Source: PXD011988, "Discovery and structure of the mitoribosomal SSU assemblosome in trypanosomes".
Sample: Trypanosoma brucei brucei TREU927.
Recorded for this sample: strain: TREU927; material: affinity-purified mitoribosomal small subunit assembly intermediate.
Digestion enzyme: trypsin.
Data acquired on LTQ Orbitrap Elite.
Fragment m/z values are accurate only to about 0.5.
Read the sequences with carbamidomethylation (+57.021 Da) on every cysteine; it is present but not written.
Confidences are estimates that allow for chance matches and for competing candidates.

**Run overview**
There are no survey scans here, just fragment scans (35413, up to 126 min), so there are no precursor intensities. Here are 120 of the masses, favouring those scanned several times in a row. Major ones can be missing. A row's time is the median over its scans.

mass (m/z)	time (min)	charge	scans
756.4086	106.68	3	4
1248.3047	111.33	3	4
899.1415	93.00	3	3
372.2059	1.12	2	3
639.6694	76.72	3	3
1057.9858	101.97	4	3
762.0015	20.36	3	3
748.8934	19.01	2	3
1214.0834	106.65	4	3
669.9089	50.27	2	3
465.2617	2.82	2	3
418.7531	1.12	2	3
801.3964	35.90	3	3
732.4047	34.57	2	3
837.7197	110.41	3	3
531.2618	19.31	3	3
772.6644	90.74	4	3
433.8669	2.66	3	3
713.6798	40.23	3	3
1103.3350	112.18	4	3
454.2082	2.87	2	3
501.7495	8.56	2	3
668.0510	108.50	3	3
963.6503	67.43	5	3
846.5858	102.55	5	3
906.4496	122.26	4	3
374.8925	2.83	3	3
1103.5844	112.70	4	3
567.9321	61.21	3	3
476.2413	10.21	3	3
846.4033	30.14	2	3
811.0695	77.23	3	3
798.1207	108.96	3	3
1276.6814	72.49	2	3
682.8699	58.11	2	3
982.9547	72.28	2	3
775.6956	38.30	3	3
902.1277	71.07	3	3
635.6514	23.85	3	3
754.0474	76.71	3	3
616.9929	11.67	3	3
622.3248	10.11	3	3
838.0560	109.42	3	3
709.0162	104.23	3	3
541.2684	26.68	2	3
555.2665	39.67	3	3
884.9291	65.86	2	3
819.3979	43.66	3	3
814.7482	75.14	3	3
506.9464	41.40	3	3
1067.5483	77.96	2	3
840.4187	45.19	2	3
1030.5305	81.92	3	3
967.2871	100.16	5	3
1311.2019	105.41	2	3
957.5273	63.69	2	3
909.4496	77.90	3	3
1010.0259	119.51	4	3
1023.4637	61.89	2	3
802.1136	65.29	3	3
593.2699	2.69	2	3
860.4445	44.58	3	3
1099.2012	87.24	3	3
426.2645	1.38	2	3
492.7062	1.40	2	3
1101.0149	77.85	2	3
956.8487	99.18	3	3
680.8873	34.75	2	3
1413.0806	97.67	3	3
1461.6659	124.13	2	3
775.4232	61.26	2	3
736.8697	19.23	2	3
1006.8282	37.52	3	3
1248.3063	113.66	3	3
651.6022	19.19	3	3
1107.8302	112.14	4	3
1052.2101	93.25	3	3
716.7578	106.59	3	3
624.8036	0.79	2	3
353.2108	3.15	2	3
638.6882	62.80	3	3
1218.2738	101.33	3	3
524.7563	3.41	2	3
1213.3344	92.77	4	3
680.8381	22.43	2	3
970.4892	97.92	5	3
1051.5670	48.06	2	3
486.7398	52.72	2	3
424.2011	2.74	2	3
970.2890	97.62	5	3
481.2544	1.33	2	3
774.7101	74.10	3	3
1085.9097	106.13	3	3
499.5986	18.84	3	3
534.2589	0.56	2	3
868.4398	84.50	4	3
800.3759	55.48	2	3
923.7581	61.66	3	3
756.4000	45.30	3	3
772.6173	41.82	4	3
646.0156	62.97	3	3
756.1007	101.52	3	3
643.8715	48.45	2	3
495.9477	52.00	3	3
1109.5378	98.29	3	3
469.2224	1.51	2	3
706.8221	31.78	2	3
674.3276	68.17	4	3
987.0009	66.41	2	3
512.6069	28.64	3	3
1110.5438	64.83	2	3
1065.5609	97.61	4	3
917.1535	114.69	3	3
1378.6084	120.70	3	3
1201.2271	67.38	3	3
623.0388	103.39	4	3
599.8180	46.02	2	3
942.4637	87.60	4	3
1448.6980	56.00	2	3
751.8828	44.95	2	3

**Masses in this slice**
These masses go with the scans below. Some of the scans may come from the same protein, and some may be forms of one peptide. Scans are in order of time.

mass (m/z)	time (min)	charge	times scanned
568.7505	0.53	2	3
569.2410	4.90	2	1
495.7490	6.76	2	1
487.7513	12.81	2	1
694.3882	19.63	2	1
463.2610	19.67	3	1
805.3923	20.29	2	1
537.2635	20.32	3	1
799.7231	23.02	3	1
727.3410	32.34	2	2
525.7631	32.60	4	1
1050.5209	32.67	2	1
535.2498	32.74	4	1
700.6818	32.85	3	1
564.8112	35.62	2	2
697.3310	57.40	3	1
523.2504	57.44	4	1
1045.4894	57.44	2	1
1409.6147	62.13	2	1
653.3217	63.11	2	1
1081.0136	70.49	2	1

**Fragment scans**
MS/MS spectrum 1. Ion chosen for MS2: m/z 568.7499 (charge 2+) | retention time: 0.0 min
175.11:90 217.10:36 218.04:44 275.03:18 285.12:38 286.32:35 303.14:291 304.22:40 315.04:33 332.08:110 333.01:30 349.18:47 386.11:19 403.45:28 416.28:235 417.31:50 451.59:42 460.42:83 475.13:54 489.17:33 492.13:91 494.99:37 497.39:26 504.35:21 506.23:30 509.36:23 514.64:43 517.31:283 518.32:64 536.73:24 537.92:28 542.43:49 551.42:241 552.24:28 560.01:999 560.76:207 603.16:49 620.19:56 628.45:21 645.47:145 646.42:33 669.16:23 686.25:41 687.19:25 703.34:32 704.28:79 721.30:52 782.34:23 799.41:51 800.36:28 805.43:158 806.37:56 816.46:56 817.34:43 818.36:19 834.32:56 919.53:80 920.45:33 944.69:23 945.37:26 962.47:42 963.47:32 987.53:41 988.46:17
Fragment assignments:
175.11  y_1 +R
303.14  y_2 +Q
416.28  y_3 +I
517.31  y_4 +T
645.47  y_5 +Q
805.43  y_6 +C
919.53  y_7 +N
460.42  y_7^2+
218.04  b_2 +CG
332.08  b_3 +N
492.13  b_4 +C
620.19  b_5 +Q
721.30  b_6 +T
834.32  b_7 +I
962.47  b_8 +Q
285.12  y_2-18
315.04  b_3-17
475.13  b_4-17
603.16  b_5-17
704.28  b_6-17
945.37  b_8-17
560.01  precursor-18^2+
417.31  y_3 isotope
518.32  y_4 isotope
646.42  y_5 isotope
920.45  y_7 isotope
963.47  b_8 isotope
ID: CGNCQTIQR
Chance of being right: 99%

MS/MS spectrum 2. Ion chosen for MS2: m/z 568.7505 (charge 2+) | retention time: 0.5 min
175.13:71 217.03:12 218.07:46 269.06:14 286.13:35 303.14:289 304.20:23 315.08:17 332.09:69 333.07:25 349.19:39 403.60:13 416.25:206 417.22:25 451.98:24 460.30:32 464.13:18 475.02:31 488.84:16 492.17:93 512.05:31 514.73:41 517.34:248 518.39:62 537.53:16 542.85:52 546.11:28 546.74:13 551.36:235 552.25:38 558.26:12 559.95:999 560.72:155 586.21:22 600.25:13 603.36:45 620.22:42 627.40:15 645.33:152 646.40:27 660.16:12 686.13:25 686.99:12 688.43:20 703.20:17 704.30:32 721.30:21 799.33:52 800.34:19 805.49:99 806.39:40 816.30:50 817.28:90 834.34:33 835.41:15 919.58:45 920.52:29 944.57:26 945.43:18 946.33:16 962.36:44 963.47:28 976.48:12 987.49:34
Same precursor as scan 1 and at about the same time. Recurring here: that scan's y_1, y_2, y_3, y_4, y_5, y_6, y_7 and y_7^2+.
Fragment assignments:
175.13  y_1 +R
303.14  y_2 +Q
416.25  y_3 +I
517.34  y_4 +T
645.33  y_5 +Q
805.49  y_6 +C
919.58  y_7 +N
460.30  y_7^2+
218.07  b_2 +CG
332.09  b_3 +N
492.17  b_4 +C
620.22  b_5 +Q
721.30  b_6 +T
834.34  b_7 +I
962.36  b_8 +Q
286.13  y_2-17
475.02  b_4-17
704.30  b_6-17
816.30  b_7-18
817.28  b_7-17
559.95  precursor-18^2+
417.22  y_3 isotope
518.39  y_4 isotope
646.40  y_5 isotope
835.41  b_7 isotope
920.52  y_7 isotope
963.47  b_8 isotope
ID: CGNCQTIQR
Chance of being right: 99%

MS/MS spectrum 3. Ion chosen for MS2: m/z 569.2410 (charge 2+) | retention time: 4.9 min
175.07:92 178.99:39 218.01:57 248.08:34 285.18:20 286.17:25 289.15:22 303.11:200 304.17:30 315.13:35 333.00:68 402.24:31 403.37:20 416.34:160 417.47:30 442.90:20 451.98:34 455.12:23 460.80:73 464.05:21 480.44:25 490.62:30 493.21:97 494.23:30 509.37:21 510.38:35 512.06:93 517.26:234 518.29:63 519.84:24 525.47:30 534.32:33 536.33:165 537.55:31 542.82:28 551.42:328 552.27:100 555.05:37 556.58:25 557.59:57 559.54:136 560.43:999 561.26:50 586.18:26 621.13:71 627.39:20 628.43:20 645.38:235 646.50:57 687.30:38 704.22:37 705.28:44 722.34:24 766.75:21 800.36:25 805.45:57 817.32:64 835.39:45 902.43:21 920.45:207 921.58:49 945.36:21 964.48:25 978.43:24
Against scan 2, this peptide measures about 0.98 Da heavier. Recurring here: scan 2's b_2, y_1, y_2, y_3, y_4, y_5 and y_6.
Fragment assignments:
175.07  y_1 +R
303.11  y_2 +Q
416.34  y_3 +I
517.26  y_4 +T
645.38  y_5 +Q
805.45  y_6 +C
920.45  y_7 +N(deam)
218.01  b_2 +CG
333.00  b_3 +N(deam)
493.21  b_4 +C
621.13  b_5 +Q
722.34  b_6 +T
835.39  b_7 +I
285.18  y_2-18
286.17  y_2-17
627.39  y_5-18
902.43  y_7-18
315.13  b_3-18
704.22  b_6-18
817.32  b_7-18
945.36  b_8-18
560.43  precursor-18^2+
417.47  y_3 isotope
494.23  b_4 isotope
518.29  y_4 isotope
646.50  y_5 isotope
921.58  y_7 isotope
ID: CGN(deam)CQTIQR
Chance of being right: 99%

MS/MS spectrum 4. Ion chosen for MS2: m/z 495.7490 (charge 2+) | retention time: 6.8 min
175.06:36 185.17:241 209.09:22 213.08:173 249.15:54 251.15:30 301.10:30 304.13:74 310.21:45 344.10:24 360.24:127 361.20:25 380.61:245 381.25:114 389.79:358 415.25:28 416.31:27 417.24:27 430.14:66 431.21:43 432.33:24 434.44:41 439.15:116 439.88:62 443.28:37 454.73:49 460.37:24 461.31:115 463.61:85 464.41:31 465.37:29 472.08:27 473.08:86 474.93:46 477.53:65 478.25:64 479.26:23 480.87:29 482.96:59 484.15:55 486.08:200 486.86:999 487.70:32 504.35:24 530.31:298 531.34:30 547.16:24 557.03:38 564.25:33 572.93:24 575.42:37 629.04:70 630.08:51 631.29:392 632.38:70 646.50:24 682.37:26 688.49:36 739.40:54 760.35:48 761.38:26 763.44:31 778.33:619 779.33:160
Fragment assignments:
175.06  y_1 +R
304.13  y_2 +E
530.31  y_4 +PE
631.29  y_5 +T
778.33  y_6 +M(ox)
389.79  y_6^2+
439.15  y_7^2+ +V
213.08  b_2 +LV
360.24  b_3 +M(ox)
461.31  b_4 +T
760.35  y_6-18
443.28  b_4-18
185.17  a_2
486.86  precursor-18^2+
361.20  b_3 isotope
531.34  y_4 isotope
632.38  y_5 isotope
779.33  y_6 isotope
ID: LVM(ox)TPEER
Chance of being right: 99%

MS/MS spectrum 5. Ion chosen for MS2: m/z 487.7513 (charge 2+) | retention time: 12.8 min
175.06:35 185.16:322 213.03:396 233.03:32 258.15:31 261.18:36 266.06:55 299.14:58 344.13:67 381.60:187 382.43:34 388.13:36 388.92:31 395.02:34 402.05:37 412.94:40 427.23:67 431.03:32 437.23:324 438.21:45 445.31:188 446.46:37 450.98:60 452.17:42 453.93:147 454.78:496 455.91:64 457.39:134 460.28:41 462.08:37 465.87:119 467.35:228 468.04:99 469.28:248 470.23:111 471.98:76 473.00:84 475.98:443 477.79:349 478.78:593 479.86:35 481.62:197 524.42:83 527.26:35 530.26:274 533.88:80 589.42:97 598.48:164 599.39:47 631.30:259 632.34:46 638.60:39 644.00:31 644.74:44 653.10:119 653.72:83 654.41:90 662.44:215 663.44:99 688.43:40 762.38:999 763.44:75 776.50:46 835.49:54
Against scan 4, the neutral mass is about 16.00 Da lighter. Recurring here: that scan's b_2, y_1, y_4 and y_5. Shifted by that mass, divided by the ion's charge: scan 4's b_3 to 344.13, b_4 to 445.31, y_6 to 762.38, y_6^2+ to 381.60.
Fragment assignments:
175.06  y_1 +R
530.26  y_4 +PEE
631.30  y_5 +T
762.38  y_6 +M
381.60  y_6^2+
213.03  b_2 +LV
344.13  b_3 +M
445.31  b_4 +T
427.23  b_4-18
185.16  a_2
478.78  precursor-18^2+
446.46  b_4 isotope
632.34  y_5 isotope
763.44  y_6 isotope
ID: LVMTPEER
Chance of being right: 98%

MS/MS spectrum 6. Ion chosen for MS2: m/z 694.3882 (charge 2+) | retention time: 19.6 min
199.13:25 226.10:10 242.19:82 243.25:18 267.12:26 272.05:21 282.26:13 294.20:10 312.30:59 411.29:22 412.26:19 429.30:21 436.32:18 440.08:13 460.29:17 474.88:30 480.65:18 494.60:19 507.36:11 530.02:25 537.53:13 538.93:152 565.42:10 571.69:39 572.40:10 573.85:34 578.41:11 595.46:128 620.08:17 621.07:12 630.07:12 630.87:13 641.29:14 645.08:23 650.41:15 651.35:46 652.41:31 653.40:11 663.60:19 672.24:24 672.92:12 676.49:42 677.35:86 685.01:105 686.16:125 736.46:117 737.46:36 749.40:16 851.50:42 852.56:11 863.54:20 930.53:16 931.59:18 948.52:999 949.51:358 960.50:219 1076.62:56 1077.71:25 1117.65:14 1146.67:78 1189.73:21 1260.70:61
Fragment assignments:
436.32  y_4
507.36  y_5 +A
578.41  y_6 +A
736.46  y_8 +GT
851.50  y_9 +D
948.52  y_10 +P
474.88  y_10^2+
1076.62  y_11 +K
538.93  y_11^2+
1189.73  y_12 +I
595.46  y_12^2+
645.08  y_13^2+ +V
199.13  b_2 +VV
312.30  b_3 +I
530.02  y_11-18^2+
863.54  b_9-18
686.16  precursor-17^2+
737.46  y_8 isotope
852.56  y_9 isotope
949.51  y_10 isotope
1077.71  y_11 isotope
ID: VVIKPDGTAAFGGR
Chance of being right: 99%

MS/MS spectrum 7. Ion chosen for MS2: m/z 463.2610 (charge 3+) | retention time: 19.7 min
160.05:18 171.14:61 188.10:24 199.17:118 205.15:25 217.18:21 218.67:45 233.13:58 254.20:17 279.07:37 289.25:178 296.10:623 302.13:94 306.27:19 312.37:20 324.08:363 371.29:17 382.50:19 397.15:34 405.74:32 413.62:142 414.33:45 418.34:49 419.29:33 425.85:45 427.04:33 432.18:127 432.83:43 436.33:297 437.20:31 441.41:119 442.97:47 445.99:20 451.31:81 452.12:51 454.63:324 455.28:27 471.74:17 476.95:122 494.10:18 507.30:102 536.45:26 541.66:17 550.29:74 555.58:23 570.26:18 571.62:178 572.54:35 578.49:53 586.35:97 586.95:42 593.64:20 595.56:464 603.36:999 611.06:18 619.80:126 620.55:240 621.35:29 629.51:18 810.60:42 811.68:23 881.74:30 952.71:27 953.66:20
Same neutral mass as scan 6, at another charge and at about the same time. Recurring here: that scan's b_2, b_3, y_4, y_5, y_6 and y_12^2+.
Fragment assignments:
289.25  y_3 +GGR
436.33  y_4 +F
218.67  y_4^2+
507.30  y_5 +A
578.49  y_6 +A
595.56  y_12^2+
199.17  b_2 +VV
312.37  b_3 +I
810.60  b_8
405.74  b_8^2+
441.41  b_9^2+ +A
952.71  b_10 +A
476.95  b_10^2+
550.29  b_11^2+ +F
586.35  y_12-18^2+
171.14  a_2
437.20  y_4 isotope
811.68  b_8 isotope
953.66  b_10 isotope
ID: VVIKPDGTAAFGGR
Chance of being right: 99%

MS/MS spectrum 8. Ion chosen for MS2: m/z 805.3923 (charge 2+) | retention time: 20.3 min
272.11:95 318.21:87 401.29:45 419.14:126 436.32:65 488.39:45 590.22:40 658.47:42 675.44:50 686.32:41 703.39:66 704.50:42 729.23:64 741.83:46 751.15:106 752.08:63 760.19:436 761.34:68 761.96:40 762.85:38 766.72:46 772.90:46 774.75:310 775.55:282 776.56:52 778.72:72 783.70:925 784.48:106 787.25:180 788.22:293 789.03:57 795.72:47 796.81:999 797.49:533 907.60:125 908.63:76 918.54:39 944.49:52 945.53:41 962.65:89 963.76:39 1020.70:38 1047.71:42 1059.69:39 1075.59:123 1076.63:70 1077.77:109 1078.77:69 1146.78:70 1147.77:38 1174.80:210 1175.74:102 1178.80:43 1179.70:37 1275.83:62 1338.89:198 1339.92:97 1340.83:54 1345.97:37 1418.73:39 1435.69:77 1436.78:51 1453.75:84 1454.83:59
Fragment assignments:
436.32  y_3 +TCR
907.60  y_8
1020.70  y_9 +L
1077.77  y_10 +G
1178.80  y_11 +T
1338.89  y_12 +C
1453.75  y_13 +D
272.11  b_2 +RD
703.39  b_6
962.65  b_9 +TGT
1075.59  b_10 +L
1174.80  b_11 +V
1275.83  b_12 +T
318.21  y_2-17
1059.69  y_10-18
686.32  b_6-17
944.49  b_9-18
1418.73  b_13-17
675.44  a_6
1047.71  a_10
1146.78  a_11
796.81  precursor-18^2+
908.63  y_8 isotope
963.76  b_9 isotope
1076.63  b_10 isotope
1078.77  y_10 isotope
1175.74  b_11 isotope
1179.70  y_11 isotope
1339.92  y_12 isotope
1454.83  y_13 isotope
ID: RDCTGLTGTLVTCR
Chance of being right: 99%

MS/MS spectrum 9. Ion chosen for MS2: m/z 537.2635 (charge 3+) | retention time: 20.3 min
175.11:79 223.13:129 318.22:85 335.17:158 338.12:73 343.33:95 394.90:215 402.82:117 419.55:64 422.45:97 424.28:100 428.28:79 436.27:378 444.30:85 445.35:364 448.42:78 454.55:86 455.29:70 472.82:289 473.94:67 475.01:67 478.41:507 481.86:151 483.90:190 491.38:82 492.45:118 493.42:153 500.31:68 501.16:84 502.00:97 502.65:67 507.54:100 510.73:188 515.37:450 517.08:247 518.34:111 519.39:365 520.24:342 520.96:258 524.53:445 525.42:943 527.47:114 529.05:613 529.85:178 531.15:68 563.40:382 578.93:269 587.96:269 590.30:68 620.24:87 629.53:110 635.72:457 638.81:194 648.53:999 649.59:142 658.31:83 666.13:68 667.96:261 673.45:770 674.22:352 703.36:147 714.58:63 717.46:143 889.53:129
Fragment assignments:
175.11  y_1 +R
335.17  y_2 +C
436.27  y_3 +T
648.53  y_5 +LV
454.55  y_8^2+ +TGT
510.73  y_9^2+ +L
590.30  b_5
703.36  b_6 +L
402.82  b_7^2+ +T
481.86  b_9^2+ +GT
587.96  b_11^2+ +LV
638.81  b_12^2+ +T
518.34  y_4-17
472.82  b_9-18^2+
578.93  b_11-18^2+
629.53  b_12-18^2+
649.59  y_5 isotope
ID: RDCTGLTGTLVTCR
Chance of being right: 99%

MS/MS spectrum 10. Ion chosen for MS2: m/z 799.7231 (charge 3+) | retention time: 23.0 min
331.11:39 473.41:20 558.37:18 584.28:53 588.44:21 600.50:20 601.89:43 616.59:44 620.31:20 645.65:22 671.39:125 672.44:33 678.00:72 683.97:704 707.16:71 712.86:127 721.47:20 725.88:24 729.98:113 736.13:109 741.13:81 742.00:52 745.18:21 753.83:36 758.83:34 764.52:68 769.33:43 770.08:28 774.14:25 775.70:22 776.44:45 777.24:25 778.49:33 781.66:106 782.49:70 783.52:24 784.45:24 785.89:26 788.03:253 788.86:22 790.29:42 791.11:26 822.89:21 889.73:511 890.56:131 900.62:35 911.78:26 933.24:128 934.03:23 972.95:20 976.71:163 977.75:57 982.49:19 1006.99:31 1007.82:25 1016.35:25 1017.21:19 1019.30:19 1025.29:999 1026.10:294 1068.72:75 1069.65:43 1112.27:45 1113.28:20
Fragment assignments:
588.44  y_5
741.13  y_14^2+
776.44  y_15^2+ +A
889.73  y_17^2+ +PE
933.24  y_18^2+ +S
976.71  y_19^2+ +S
1025.29  y_20^2+ +P
683.97  y_20^3+
1068.72  y_21^2+ +S
712.86  y_21^3+
620.31  b_7
331.11  b_4-18
ID: SSSSPSSPEAPASSPLKPDDINAR
Chance of being right: 90%

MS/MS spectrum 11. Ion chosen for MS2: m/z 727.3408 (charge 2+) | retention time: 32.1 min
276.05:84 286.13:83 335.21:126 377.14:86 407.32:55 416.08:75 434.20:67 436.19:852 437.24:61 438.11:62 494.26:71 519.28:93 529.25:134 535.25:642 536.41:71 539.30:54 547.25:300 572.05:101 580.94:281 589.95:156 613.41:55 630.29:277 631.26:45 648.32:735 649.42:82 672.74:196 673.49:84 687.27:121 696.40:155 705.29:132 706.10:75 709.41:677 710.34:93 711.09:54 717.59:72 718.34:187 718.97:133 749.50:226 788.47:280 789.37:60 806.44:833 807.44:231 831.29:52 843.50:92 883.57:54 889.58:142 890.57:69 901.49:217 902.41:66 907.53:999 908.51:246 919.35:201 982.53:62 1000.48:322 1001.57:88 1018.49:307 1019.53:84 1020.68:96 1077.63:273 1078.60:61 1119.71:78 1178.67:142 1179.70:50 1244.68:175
Compared with scan 9, this peptide measures about 156.10 Da lighter. Recurring here: that scan's y_2 and y_3. Moved by the same mass: that scan's b_5 to 434.20 (b_4 here), b_6 to 547.25 (b_5 here).
Fragment assignments:
335.21  y_2 +CR
436.19  y_3 +T
535.25  y_4 +V
749.50  y_6 +TL
806.44  y_7 +G
907.53  y_8 +T
1020.68  y_9 +L
1077.63  y_10 +G
539.30  y_10^2+
1178.67  y_11 +T
589.95  y_11^2+
276.05  b_2 +DC
377.14  b_3 +T
434.20  b_4 +G
547.25  b_5 +L
705.29  b_7 +TG
919.35  b_9 +TL
1018.49  b_10 +V
1119.71  b_11 +T
580.94  y_11-18^2+
416.08  b_4-18
529.25  b_5-18
630.29  b_6-18
687.27  b_7-18
901.49  b_9-18
1000.48  b_10-18
519.28  a_5
648.32  b_6 or y_5
718.34  precursor-18^2+
437.24  y_3 isotope
536.41  y_4 isotope
706.10  b_7 isotope
807.44  y_7 isotope
902.41  b_9-18 isotope
908.51  y_8 isotope
1001.57  b_10-18 isotope
1019.53  b_10 isotope
1078.60  y_10 isotope
1179.70  y_11 isotope
ID: DCTGLTGTLVTCR
Chance of being right: 99%

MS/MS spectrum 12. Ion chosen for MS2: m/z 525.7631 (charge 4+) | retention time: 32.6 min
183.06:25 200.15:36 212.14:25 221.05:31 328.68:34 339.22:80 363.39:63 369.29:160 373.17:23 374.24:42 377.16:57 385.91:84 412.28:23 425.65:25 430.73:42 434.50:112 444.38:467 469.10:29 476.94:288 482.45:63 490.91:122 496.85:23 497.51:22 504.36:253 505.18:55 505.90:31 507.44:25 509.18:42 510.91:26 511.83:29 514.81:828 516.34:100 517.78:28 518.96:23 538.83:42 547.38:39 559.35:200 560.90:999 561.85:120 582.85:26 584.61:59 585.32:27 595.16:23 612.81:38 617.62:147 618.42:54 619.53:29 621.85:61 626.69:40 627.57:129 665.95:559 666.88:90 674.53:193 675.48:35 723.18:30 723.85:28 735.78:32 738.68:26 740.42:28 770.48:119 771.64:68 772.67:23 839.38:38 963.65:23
Fragment assignments:
504.36  y_8^2+
560.90  y_9^2+ +L
617.62  y_10^2+ +I
665.95  y_11^2+ +P
444.38  y_11^3+
514.81  y_13^3+ +PN
627.57  y_16^3+ +KPI
221.05  b_2 +GY
559.35  b_5 +KPI
770.48  b_7 +PN
385.91  b_7^2+
434.50  b_8^2+ +P
490.91  b_9^2+ +I
547.38  b_10^2+ +L
ID: GYKPIPNPILFDSDAHCR
Chance of being right: 99%

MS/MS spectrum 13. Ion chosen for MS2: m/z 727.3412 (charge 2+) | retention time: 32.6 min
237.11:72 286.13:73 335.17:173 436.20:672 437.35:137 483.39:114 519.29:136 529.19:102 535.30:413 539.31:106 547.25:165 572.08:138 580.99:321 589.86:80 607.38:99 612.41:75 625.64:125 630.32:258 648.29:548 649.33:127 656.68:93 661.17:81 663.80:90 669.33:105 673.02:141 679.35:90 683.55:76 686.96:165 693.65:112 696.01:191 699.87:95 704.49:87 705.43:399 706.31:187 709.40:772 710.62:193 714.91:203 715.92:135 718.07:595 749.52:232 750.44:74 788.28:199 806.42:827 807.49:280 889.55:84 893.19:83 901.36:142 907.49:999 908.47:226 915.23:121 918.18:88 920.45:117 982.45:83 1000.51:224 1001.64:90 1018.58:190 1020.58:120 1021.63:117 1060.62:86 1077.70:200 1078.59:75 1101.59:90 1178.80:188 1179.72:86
Same precursor as scan 11. The peaks in common include scan 11's y_6, y_7, y_8, y_9, y_10, y_10^2+, y_11 and y_11^2+.
Fragment assignments:
335.17  y_2 +CR
436.20  y_3 +T
535.30  y_4 +V
749.52  y_6 +TL
806.42  y_7 +G
907.49  y_8 +T
1020.58  y_9 +L
1077.70  y_10 +G
539.31  y_10^2+
1178.80  y_11 +T
589.86  y_11^2+
547.25  b_5
705.43  b_7 +TG
1018.58  b_10 +TLV
1060.62  y_10-17
580.99  y_11-18^2+
529.19  b_5-18
630.32  b_6-18
788.28  b_8-18
901.36  b_9-18
1000.51  b_10-18
1101.59  b_11-18
519.29  a_5
648.29  b_6 or y_5
718.07  precursor-18^2+
437.35  y_3 isotope
706.31  b_7 isotope
750.44  y_6 isotope
807.49  y_7 isotope
908.47  y_8 isotope
1001.64  b_10-18 isotope
1078.59  y_10 isotope
1179.72  y_11 isotope
ID: DCTGLTGTLVTCR
Chance of being right: 99%

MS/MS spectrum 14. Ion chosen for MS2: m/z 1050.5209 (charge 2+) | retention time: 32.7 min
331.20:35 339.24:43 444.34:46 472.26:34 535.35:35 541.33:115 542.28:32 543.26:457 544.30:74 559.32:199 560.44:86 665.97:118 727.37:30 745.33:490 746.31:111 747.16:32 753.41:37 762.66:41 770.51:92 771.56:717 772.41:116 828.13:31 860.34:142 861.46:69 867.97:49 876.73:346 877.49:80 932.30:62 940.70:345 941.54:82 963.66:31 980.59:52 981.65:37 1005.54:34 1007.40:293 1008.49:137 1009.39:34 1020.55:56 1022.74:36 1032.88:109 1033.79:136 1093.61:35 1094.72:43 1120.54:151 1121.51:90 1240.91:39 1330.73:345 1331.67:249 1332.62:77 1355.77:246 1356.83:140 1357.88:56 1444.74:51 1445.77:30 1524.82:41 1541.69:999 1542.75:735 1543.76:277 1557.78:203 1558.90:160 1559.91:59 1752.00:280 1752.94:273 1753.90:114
Same neutral mass as scan 12, at another charge and at about the same time. Recurring here: scan 12's b_5, b_7 and y_11^2+.
Fragment assignments:
472.26  y_3 +HCR
543.26  y_4 +A
745.33  y_6 +SD
860.34  y_7 +D
1007.40  y_8 +F
1120.54  y_9 +L
1330.73  y_11 +PI
665.97  y_11^2+
1444.74  y_12 +N
1541.69  y_13 +P
771.56  y_13^2+
828.13  y_14^2+ +I
1752.00  y_15 +P
876.73  y_15^2+
940.70  y_16^2+ +K
559.32  b_5
770.51  b_7 +PN
980.59  b_9 +PI
1093.61  b_10 +L
1240.91  b_11 +F
1355.77  b_12 +D
1557.78  b_14 +SD
727.37  y_6-18
1524.82  y_13-17
331.20  b_3-18
541.33  b_5-18
753.41  b_7-17
544.30  y_4 isotope
560.44  b_5 isotope
746.31  y_6 isotope
861.46  y_7 isotope
981.65  b_9 isotope
1008.49  y_8 isotope
1121.51  y_9 isotope
1331.67  y_11 isotope
1356.83  b_12 isotope
1445.77  y_12 isotope
1542.75  y_13 isotope
1558.90  b_14 isotope
1752.94  y_15 isotope
ID: GYKPIPNPILFDSDAHCR
Chance of being right: 99%

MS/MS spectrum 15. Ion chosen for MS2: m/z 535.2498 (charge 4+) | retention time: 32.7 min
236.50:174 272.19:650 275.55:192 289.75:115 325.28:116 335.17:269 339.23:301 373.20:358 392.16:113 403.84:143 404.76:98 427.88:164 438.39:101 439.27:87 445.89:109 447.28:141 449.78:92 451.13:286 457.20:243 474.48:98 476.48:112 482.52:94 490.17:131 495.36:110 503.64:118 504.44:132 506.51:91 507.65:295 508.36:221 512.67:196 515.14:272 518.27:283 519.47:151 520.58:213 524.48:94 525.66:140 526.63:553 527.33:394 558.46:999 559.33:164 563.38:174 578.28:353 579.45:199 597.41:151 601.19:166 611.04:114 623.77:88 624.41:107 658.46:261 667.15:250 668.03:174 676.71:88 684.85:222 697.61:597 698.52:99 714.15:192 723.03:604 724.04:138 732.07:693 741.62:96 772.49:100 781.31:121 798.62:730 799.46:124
Fragment assignments:
335.17  y_2 +CR
272.19  y_4^2+ +AH
658.46  y_5 +D
373.20  y_6^2+ +S
684.85  y_11^2+
527.33  y_13^3+ +PN
697.61  b_12^2+
798.62  b_14^2+ +SD
732.07  b_13-18^2+
ID: GYKPIPNPILFDSDAHCR, carrying a calcium ion in place of two protons (+37.947 Da) at an undetermined site
Chance of being right: 90%

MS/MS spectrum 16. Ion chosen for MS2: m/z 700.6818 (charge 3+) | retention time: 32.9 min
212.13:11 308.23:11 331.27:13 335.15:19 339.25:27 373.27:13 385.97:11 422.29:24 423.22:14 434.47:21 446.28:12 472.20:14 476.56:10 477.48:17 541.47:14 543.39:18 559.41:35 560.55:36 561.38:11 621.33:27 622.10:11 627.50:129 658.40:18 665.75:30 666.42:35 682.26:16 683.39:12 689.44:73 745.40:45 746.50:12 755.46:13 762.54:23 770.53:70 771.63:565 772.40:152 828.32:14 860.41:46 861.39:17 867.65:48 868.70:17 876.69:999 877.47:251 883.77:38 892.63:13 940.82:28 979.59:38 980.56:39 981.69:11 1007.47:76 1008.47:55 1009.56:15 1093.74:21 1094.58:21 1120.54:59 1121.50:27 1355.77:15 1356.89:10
The same neutral mass as scan 12, at another charge and at about the same time. Recurring here: scan 12's b_5, b_7, b_8^2+, y_11^2+ and y_16^3+.
Fragment assignments:
745.40  y_6
860.41  y_7 +D
1007.47  y_8 +F
1120.54  y_9 +L
665.75  y_11^2+ +PI
771.63  y_13^2+ +PN
876.69  y_15^2+ +PI
940.82  y_16^2+ +K
627.50  y_16^3+
559.41  b_5
770.53  b_7 +PN
434.47  b_8^2+ +P
980.56  b_9 +I
1093.74  b_10 +L
1355.77  b_12 +FD
883.77  b_16^2+
762.54  y_13-18^2+
746.50  y_6 isotope
861.39  y_7 isotope
981.69  b_9 isotope
1008.47  y_8 isotope
1121.50  y_9 isotope
1356.89  b_12 isotope
ID: GYKPIPNPILFDSDAHCR
Chance of being right: 99%

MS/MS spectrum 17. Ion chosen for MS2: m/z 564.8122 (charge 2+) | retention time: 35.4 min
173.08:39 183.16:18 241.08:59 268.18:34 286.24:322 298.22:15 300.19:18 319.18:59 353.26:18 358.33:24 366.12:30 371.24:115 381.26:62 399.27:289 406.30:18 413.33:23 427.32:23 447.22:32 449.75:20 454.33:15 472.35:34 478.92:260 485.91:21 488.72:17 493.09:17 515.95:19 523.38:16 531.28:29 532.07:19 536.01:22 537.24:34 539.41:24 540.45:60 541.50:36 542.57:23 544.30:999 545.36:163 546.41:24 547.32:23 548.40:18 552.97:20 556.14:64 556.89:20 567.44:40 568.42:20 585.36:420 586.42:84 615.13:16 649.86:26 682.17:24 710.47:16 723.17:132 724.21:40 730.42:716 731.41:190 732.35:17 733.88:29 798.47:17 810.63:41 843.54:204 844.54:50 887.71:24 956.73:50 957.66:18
Fragment assignments:
319.18  y_3 +GSR
447.22  y_5 +GA
544.30  y_6 +P
730.42  y_7 +W
843.54  y_8 +L
478.92  y_9^2+ +L
173.08  b_2 +TA
286.24  b_3 +L
399.27  b_4 +L
585.36  b_5 +W
810.63  b_8 +PGA
268.18  b_3-18
381.26  b_4-18
567.44  b_5-18
371.24  a_4
545.36  y_6 isotope
568.42  b_5-18 isotope
586.42  b_5 isotope
731.41  y_7 isotope
844.54  y_8 isotope
ID: TALLWPGAGSR
Chance of being right: 99%

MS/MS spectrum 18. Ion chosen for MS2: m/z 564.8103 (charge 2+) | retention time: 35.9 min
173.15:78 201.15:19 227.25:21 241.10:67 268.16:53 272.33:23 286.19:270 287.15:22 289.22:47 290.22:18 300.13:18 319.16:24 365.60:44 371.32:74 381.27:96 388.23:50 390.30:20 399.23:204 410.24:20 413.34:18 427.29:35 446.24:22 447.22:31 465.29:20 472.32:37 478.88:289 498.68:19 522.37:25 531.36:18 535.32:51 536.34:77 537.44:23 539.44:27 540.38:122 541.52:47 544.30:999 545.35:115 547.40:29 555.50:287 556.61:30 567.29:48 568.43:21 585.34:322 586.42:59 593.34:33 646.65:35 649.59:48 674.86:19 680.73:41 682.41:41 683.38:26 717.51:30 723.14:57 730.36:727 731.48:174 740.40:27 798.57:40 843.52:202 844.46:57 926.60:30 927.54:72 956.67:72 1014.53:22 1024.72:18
Same precursor as scan 17. Shared peaks include scan 17's b_4, b_5, y_3, y_5, y_6, y_7, y_8 and y_9^2+.
Fragment assignments:
319.16  y_3 +GSR
390.30  y_4 +A
447.22  y_5 +G
544.30  y_6 +P
730.36  y_7 +W
843.52  y_8 +L
956.67  y_9 +L
478.88  y_9^2+
173.15  b_2 +TA
286.19  b_3 +L
399.23  b_4 +L
585.34  b_5 +W
682.41  b_6 +P
268.16  b_3-18
381.27  b_4-18
567.29  b_5-18
371.32  a_4
555.50  precursor-18^2+
545.35  y_6 isotope
568.43  b_5-18 isotope
586.42  b_5 isotope
731.48  y_7 isotope
844.46  y_8 isotope
ID: TALLWPGAGSR
Chance of being right: 99%

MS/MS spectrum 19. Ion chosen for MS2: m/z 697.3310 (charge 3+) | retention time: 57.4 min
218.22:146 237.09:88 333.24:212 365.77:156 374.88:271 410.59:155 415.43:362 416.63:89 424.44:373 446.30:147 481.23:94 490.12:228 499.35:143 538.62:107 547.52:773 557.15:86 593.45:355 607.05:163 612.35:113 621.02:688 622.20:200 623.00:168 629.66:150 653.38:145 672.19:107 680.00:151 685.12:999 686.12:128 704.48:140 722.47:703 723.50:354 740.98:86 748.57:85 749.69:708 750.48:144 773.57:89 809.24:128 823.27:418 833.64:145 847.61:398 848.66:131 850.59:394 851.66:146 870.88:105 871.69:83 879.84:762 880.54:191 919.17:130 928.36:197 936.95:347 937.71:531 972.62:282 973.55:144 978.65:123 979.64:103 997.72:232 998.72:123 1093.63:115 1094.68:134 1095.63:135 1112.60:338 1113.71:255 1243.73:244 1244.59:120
Fragment assignments:
218.22  y_2 +AK
333.24  y_3 +D
446.30  y_4 +L
593.45  y_5 +F
722.47  y_6 +E
850.59  y_7 +Q
997.72  y_8 +F
499.35  y_8^2+
1112.60  y_9 +D
557.15  y_9^2+
1243.73  y_10 +M
672.19  y_11^2+ +V
748.57  b_6
374.88  b_6^2+
847.61  b_7 +V
424.44  b_7^2+
978.65  b_8 +M
490.12  b_8^2+
1093.63  b_9 +D
547.52  b_9^2+
621.02  b_10^2+ +F
685.12  b_11^2+ +Q
749.69  b_12^2+ +E
823.27  b_13^2+ +F
879.84  b_14^2+ +L
936.95  b_15^2+ +D
972.62  b_16^2+ +A
704.48  y_6-18
1094.68  y_9-18
1095.63  y_9-17
723.50  y_6 isotope
848.66  b_7 isotope
851.66  y_7 isotope
998.72  y_8 isotope
1113.71  y_9 isotope
1244.59  y_10 isotope
ID: VHSHWTVMDFQEFLDAK
Chance of being right: 99%

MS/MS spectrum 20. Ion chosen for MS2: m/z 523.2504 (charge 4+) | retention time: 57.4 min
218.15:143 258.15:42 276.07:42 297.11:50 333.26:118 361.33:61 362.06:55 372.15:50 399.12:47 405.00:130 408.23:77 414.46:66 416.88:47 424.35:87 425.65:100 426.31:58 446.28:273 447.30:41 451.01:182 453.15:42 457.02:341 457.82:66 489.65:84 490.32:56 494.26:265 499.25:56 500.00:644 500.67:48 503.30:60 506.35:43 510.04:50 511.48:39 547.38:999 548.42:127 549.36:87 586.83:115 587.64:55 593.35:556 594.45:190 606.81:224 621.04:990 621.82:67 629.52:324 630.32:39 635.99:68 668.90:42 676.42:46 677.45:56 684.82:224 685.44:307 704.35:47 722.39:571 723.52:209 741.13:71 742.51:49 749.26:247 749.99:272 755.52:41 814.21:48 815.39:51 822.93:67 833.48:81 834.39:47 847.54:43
The same neutral mass as scan 19, in a different charge state and at about the same time. The peaks in common include scan 19's b_12^2+, b_13^2+, y_2, y_3, y_4, y_5, y_6 and y_8^2+.
Fragment assignments:
218.15  y_2 +AK
333.26  y_3 +D
446.28  y_4 +L
593.35  y_5 +F
722.39  y_6 +E
425.65  y_7^2+ +Q
499.25  y_8^2+ +F
815.39  y_13^2+
847.54  b_7
424.35  b_7^2+
489.65  b_8^2+ +M
547.38  b_9^2+ +D
621.04  b_10^2+ +F
684.82  b_11^2+ +Q
457.02  b_11^3+
749.26  b_12^2+ +E
822.93  b_13^2+ +F
586.83  b_14^3+ +L
704.35  y_6-18
833.48  y_7-17
447.30  y_4 isotope
594.45  y_5 isotope
723.52  y_6 isotope
834.39  y_7-17 isotope
ID: VHSHWTVMDFQEFLDAK
Chance of being right: 99%

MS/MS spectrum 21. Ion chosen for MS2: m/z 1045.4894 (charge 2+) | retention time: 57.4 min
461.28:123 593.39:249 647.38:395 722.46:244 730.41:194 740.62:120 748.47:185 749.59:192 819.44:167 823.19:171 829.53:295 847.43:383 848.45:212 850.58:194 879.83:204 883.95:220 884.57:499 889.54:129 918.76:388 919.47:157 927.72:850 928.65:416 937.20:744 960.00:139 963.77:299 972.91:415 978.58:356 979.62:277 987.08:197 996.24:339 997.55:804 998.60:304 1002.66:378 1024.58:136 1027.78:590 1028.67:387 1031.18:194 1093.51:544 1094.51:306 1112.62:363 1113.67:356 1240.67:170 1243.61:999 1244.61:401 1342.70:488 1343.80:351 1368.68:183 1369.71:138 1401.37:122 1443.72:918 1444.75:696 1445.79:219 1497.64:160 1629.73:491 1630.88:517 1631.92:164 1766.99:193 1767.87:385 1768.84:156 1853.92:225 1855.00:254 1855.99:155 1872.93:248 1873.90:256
The same neutral mass as scan 19, at another charge and at about the same time. Recurring here: scan 19's b_13^2+, b_15^2+, y_5, y_6, y_7, y_8, y_9 and y_10.
Fragment assignments:
593.39  y_5
722.46  y_6 +E
850.58  y_7 +Q
997.55  y_8 +F
1112.62  y_9 +D
1243.61  y_10 +M
1342.70  y_11 +V
1443.72  y_12 +T
1629.73  y_13 +W
1766.99  y_14 +H
883.95  y_14^2+
1853.92  y_15 +S
927.72  y_15^2+
996.24  y_16^2+ +H
461.28  b_4
647.38  b_5 +W
748.47  b_6 +T
847.43  b_7 +V
978.58  b_8 +M
1093.51  b_9 +D
1240.67  b_10 +F
1368.68  b_11 +Q
1497.64  b_12 +E
749.59  b_12^2+
823.19  b_13^2+ +F
1872.93  b_15 +LD
937.20  b_15^2+
987.08  y_16-18^2+
730.41  b_6-18
829.53  b_7-18
819.44  a_7
848.45  b_7 isotope
979.62  b_8 isotope
998.60  y_8 isotope
1094.51  b_9 isotope
1244.61  y_10 isotope
1343.80  y_11 isotope
1369.71  b_11 isotope
1444.75  y_12 isotope
1630.88  y_13 isotope
1855.00  y_15 isotope
1873.90  b_15 isotope
ID: VHSHWTVMDFQEFLDAK
Chance of being right: 99%

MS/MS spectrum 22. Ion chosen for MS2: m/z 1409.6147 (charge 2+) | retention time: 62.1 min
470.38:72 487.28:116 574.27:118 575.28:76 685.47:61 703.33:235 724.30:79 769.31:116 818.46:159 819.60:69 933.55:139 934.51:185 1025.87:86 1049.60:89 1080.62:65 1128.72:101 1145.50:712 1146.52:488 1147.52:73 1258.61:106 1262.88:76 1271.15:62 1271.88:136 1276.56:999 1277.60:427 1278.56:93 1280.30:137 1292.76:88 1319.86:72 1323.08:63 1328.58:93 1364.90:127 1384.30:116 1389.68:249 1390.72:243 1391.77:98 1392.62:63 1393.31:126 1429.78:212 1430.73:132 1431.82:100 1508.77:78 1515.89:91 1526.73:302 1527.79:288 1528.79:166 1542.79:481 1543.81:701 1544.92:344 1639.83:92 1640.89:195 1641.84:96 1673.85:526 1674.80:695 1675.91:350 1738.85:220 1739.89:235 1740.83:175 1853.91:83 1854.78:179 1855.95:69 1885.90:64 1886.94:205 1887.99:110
Fragment assignments:
487.28  y_4
574.27  y_5 +S
703.33  y_6 +E
818.46  y_7 +D
933.55  y_8 +D
1145.50  y_10 +PD
1276.56  y_11 +M
1389.68  y_12 +I
1526.73  y_13 +H
1639.83  y_14 +L
1738.85  y_15 +V
1853.91  y_16 +D
1025.87  y_18^2+ +PV
769.31  b_6
1080.62  b_9 +PVD
1292.76  b_11 +VL
1429.78  b_12 +H
1542.79  b_13 +I
1673.85  b_14 +M
1885.90  b_16 +PD
470.38  y_4-17
685.47  y_6-18
1258.61  y_11-18
1508.77  y_13-18
819.60  y_7 isotope
1146.52  y_10 isotope
1277.60  y_11 isotope
1390.72  y_12 isotope
1430.73  b_12 isotope
1527.79  y_13 isotope
1739.89  y_15 isotope
ID: FLCCGMPVDVLHIMPDDDESPNEK
Chance of being right: 99%

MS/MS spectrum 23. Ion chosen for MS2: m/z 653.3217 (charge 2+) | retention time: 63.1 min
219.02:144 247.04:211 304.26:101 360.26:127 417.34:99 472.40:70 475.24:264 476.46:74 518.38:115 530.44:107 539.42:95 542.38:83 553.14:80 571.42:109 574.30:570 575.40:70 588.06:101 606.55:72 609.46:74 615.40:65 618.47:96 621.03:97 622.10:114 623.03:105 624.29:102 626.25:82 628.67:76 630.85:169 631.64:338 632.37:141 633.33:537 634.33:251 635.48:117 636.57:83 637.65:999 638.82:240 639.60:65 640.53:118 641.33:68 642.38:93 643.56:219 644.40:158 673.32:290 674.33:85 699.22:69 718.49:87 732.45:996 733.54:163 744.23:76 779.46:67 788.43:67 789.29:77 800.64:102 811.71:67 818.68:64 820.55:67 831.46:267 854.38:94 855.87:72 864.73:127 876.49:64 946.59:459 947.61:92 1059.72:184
Fragment assignments:
304.26  y_2 +ER
417.34  y_3 +L
518.38  y_4 +T
633.33  y_5 +D
732.45  y_6 +V
831.46  y_7 +V
946.59  y_8 +D
1059.72  y_9 +L
530.44  y_9^2+
247.04  b_2 +DM
360.26  b_3 +L
475.24  b_4 +D
574.30  b_5 +V
673.32  b_6 +V
788.43  b_7 +D
615.40  y_5-18
575.40  b_5 isotope
634.33  y_5 isotope
674.33  b_6 isotope
733.54  y_6 isotope
947.61  y_8 isotope
ID: DMLDVVDTLER
Chance of being right: 99%

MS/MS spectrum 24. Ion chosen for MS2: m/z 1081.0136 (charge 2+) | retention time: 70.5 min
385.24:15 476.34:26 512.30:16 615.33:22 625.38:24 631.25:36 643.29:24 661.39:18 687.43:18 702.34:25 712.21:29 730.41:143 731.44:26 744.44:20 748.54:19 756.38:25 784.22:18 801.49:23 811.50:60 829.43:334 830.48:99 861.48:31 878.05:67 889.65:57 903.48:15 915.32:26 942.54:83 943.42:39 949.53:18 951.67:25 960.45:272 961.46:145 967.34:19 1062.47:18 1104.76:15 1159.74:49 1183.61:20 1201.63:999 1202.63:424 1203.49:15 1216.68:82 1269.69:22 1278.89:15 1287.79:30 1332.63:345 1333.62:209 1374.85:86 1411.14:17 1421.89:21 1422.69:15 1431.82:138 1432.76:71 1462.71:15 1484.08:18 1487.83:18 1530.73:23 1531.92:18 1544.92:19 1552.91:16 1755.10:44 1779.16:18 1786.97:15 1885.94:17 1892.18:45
Fragment assignments:
476.34  y_4
903.48  y_7 +YTY
1201.63  y_10 +PSN
1332.63  y_11 +M
1431.82  y_12 +V
1530.73  y_13 +V
631.25  b_5
730.41  b_6 +V
829.43  b_7 +V
960.45  b_8 +M
1885.94  b_16
1183.61  y_10-18
712.21  b_6-18
811.50  b_7-18
942.54  b_8-18
702.34  a_6
801.49  a_7
731.44  b_6 isotope
830.48  b_7 isotope
961.46  b_8 isotope
1202.63  y_10 isotope
1333.62  y_11 isotope
1432.76  y_12 isotope
1531.92  y_13 isotope
ID: DIWSEVVMPSNYTYTVEK
Chance of being right: 99%

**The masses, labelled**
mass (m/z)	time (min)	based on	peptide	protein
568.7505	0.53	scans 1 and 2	CGNCQTIQR	Uncharacterized protein (Q388L8)
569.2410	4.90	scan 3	CGN(deam)CQTIQR	Uncharacterized protein (Q388L8)
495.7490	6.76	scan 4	LVM(ox)TPEER	Uncharacterized protein (Q388L8)
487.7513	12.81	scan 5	LVMTPEER	Uncharacterized protein (Q388L8)
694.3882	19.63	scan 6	VVIKPDGTAAFGGR	Tb03.30P12.340
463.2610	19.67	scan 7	VVIKPDGTAAFGGR	Tb03.30P12.340
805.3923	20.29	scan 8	RDCTGLTGTLVTCR	Uncharacterized protein (Q388L8)
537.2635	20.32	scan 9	RDCTGLTGTLVTCR	Uncharacterized protein (Q388L8)
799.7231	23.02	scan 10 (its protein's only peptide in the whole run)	SSSSPSSPEAPASSPLKPDDINAR	Tb03.30P12.470 (rests on one peptide)
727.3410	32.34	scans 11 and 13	DCTGLTGTLVTCR	Uncharacterized protein (Q388L8)
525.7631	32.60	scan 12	GYKPIPNPILFDSDAHCR	Uncharacterized protein (Q388L8)
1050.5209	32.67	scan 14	GYKPIPNPILFDSDAHCR	Uncharacterized protein (Q388L8)
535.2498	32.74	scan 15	GYKPIPNPILFDSDAHCR with a calcium ion in place of two protons (+37.947 Da) (unlocalised)	Uncharacterized protein (Q388L8)
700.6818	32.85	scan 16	GYKPIPNPILFDSDAHCR	Uncharacterized protein (Q388L8)
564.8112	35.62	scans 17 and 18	TALLWPGAGSR	Uncharacterized protein (Q388L8)
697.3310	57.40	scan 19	VHSHWTVMDFQEFLDAK	Uncharacterized protein (Q388L8)
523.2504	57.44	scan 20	VHSHWTVMDFQEFLDAK	Uncharacterized protein (Q388L8)
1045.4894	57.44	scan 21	VHSHWTVMDFQEFLDAK	Uncharacterized protein (Q388L8)
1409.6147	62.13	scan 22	FLCCGMPVDVLHIMPDDDESPNEK	Tb03.30P12.340
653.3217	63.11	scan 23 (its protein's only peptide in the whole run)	DMLDVVDTLER	Tb06.4M18.480 (rests on one peptide)
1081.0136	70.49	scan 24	DIWSEVVMPSNYTYTVEK	Tb03.30P12.340

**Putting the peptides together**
- Scans 1, 2, 3, 4, 5, 8, 9, 11, 12, 13, 14, 15, 16, 17, 18, 19, 20 and 21: 7 peptides of Uncharacterized protein (Tb10.61.3115, Q388L8). These scans cover residues 13-21, 25-42, 49-62 and 69-104 of its 113 residues.
- Scans 6, 7, 22 and 24: 3 peptides of Translation elongation factor KOW-like domain-containing protein (Tb03.30P12.340, Q57ZD8). These scans cover residues 142-183 and 216-229 of its 231 residues.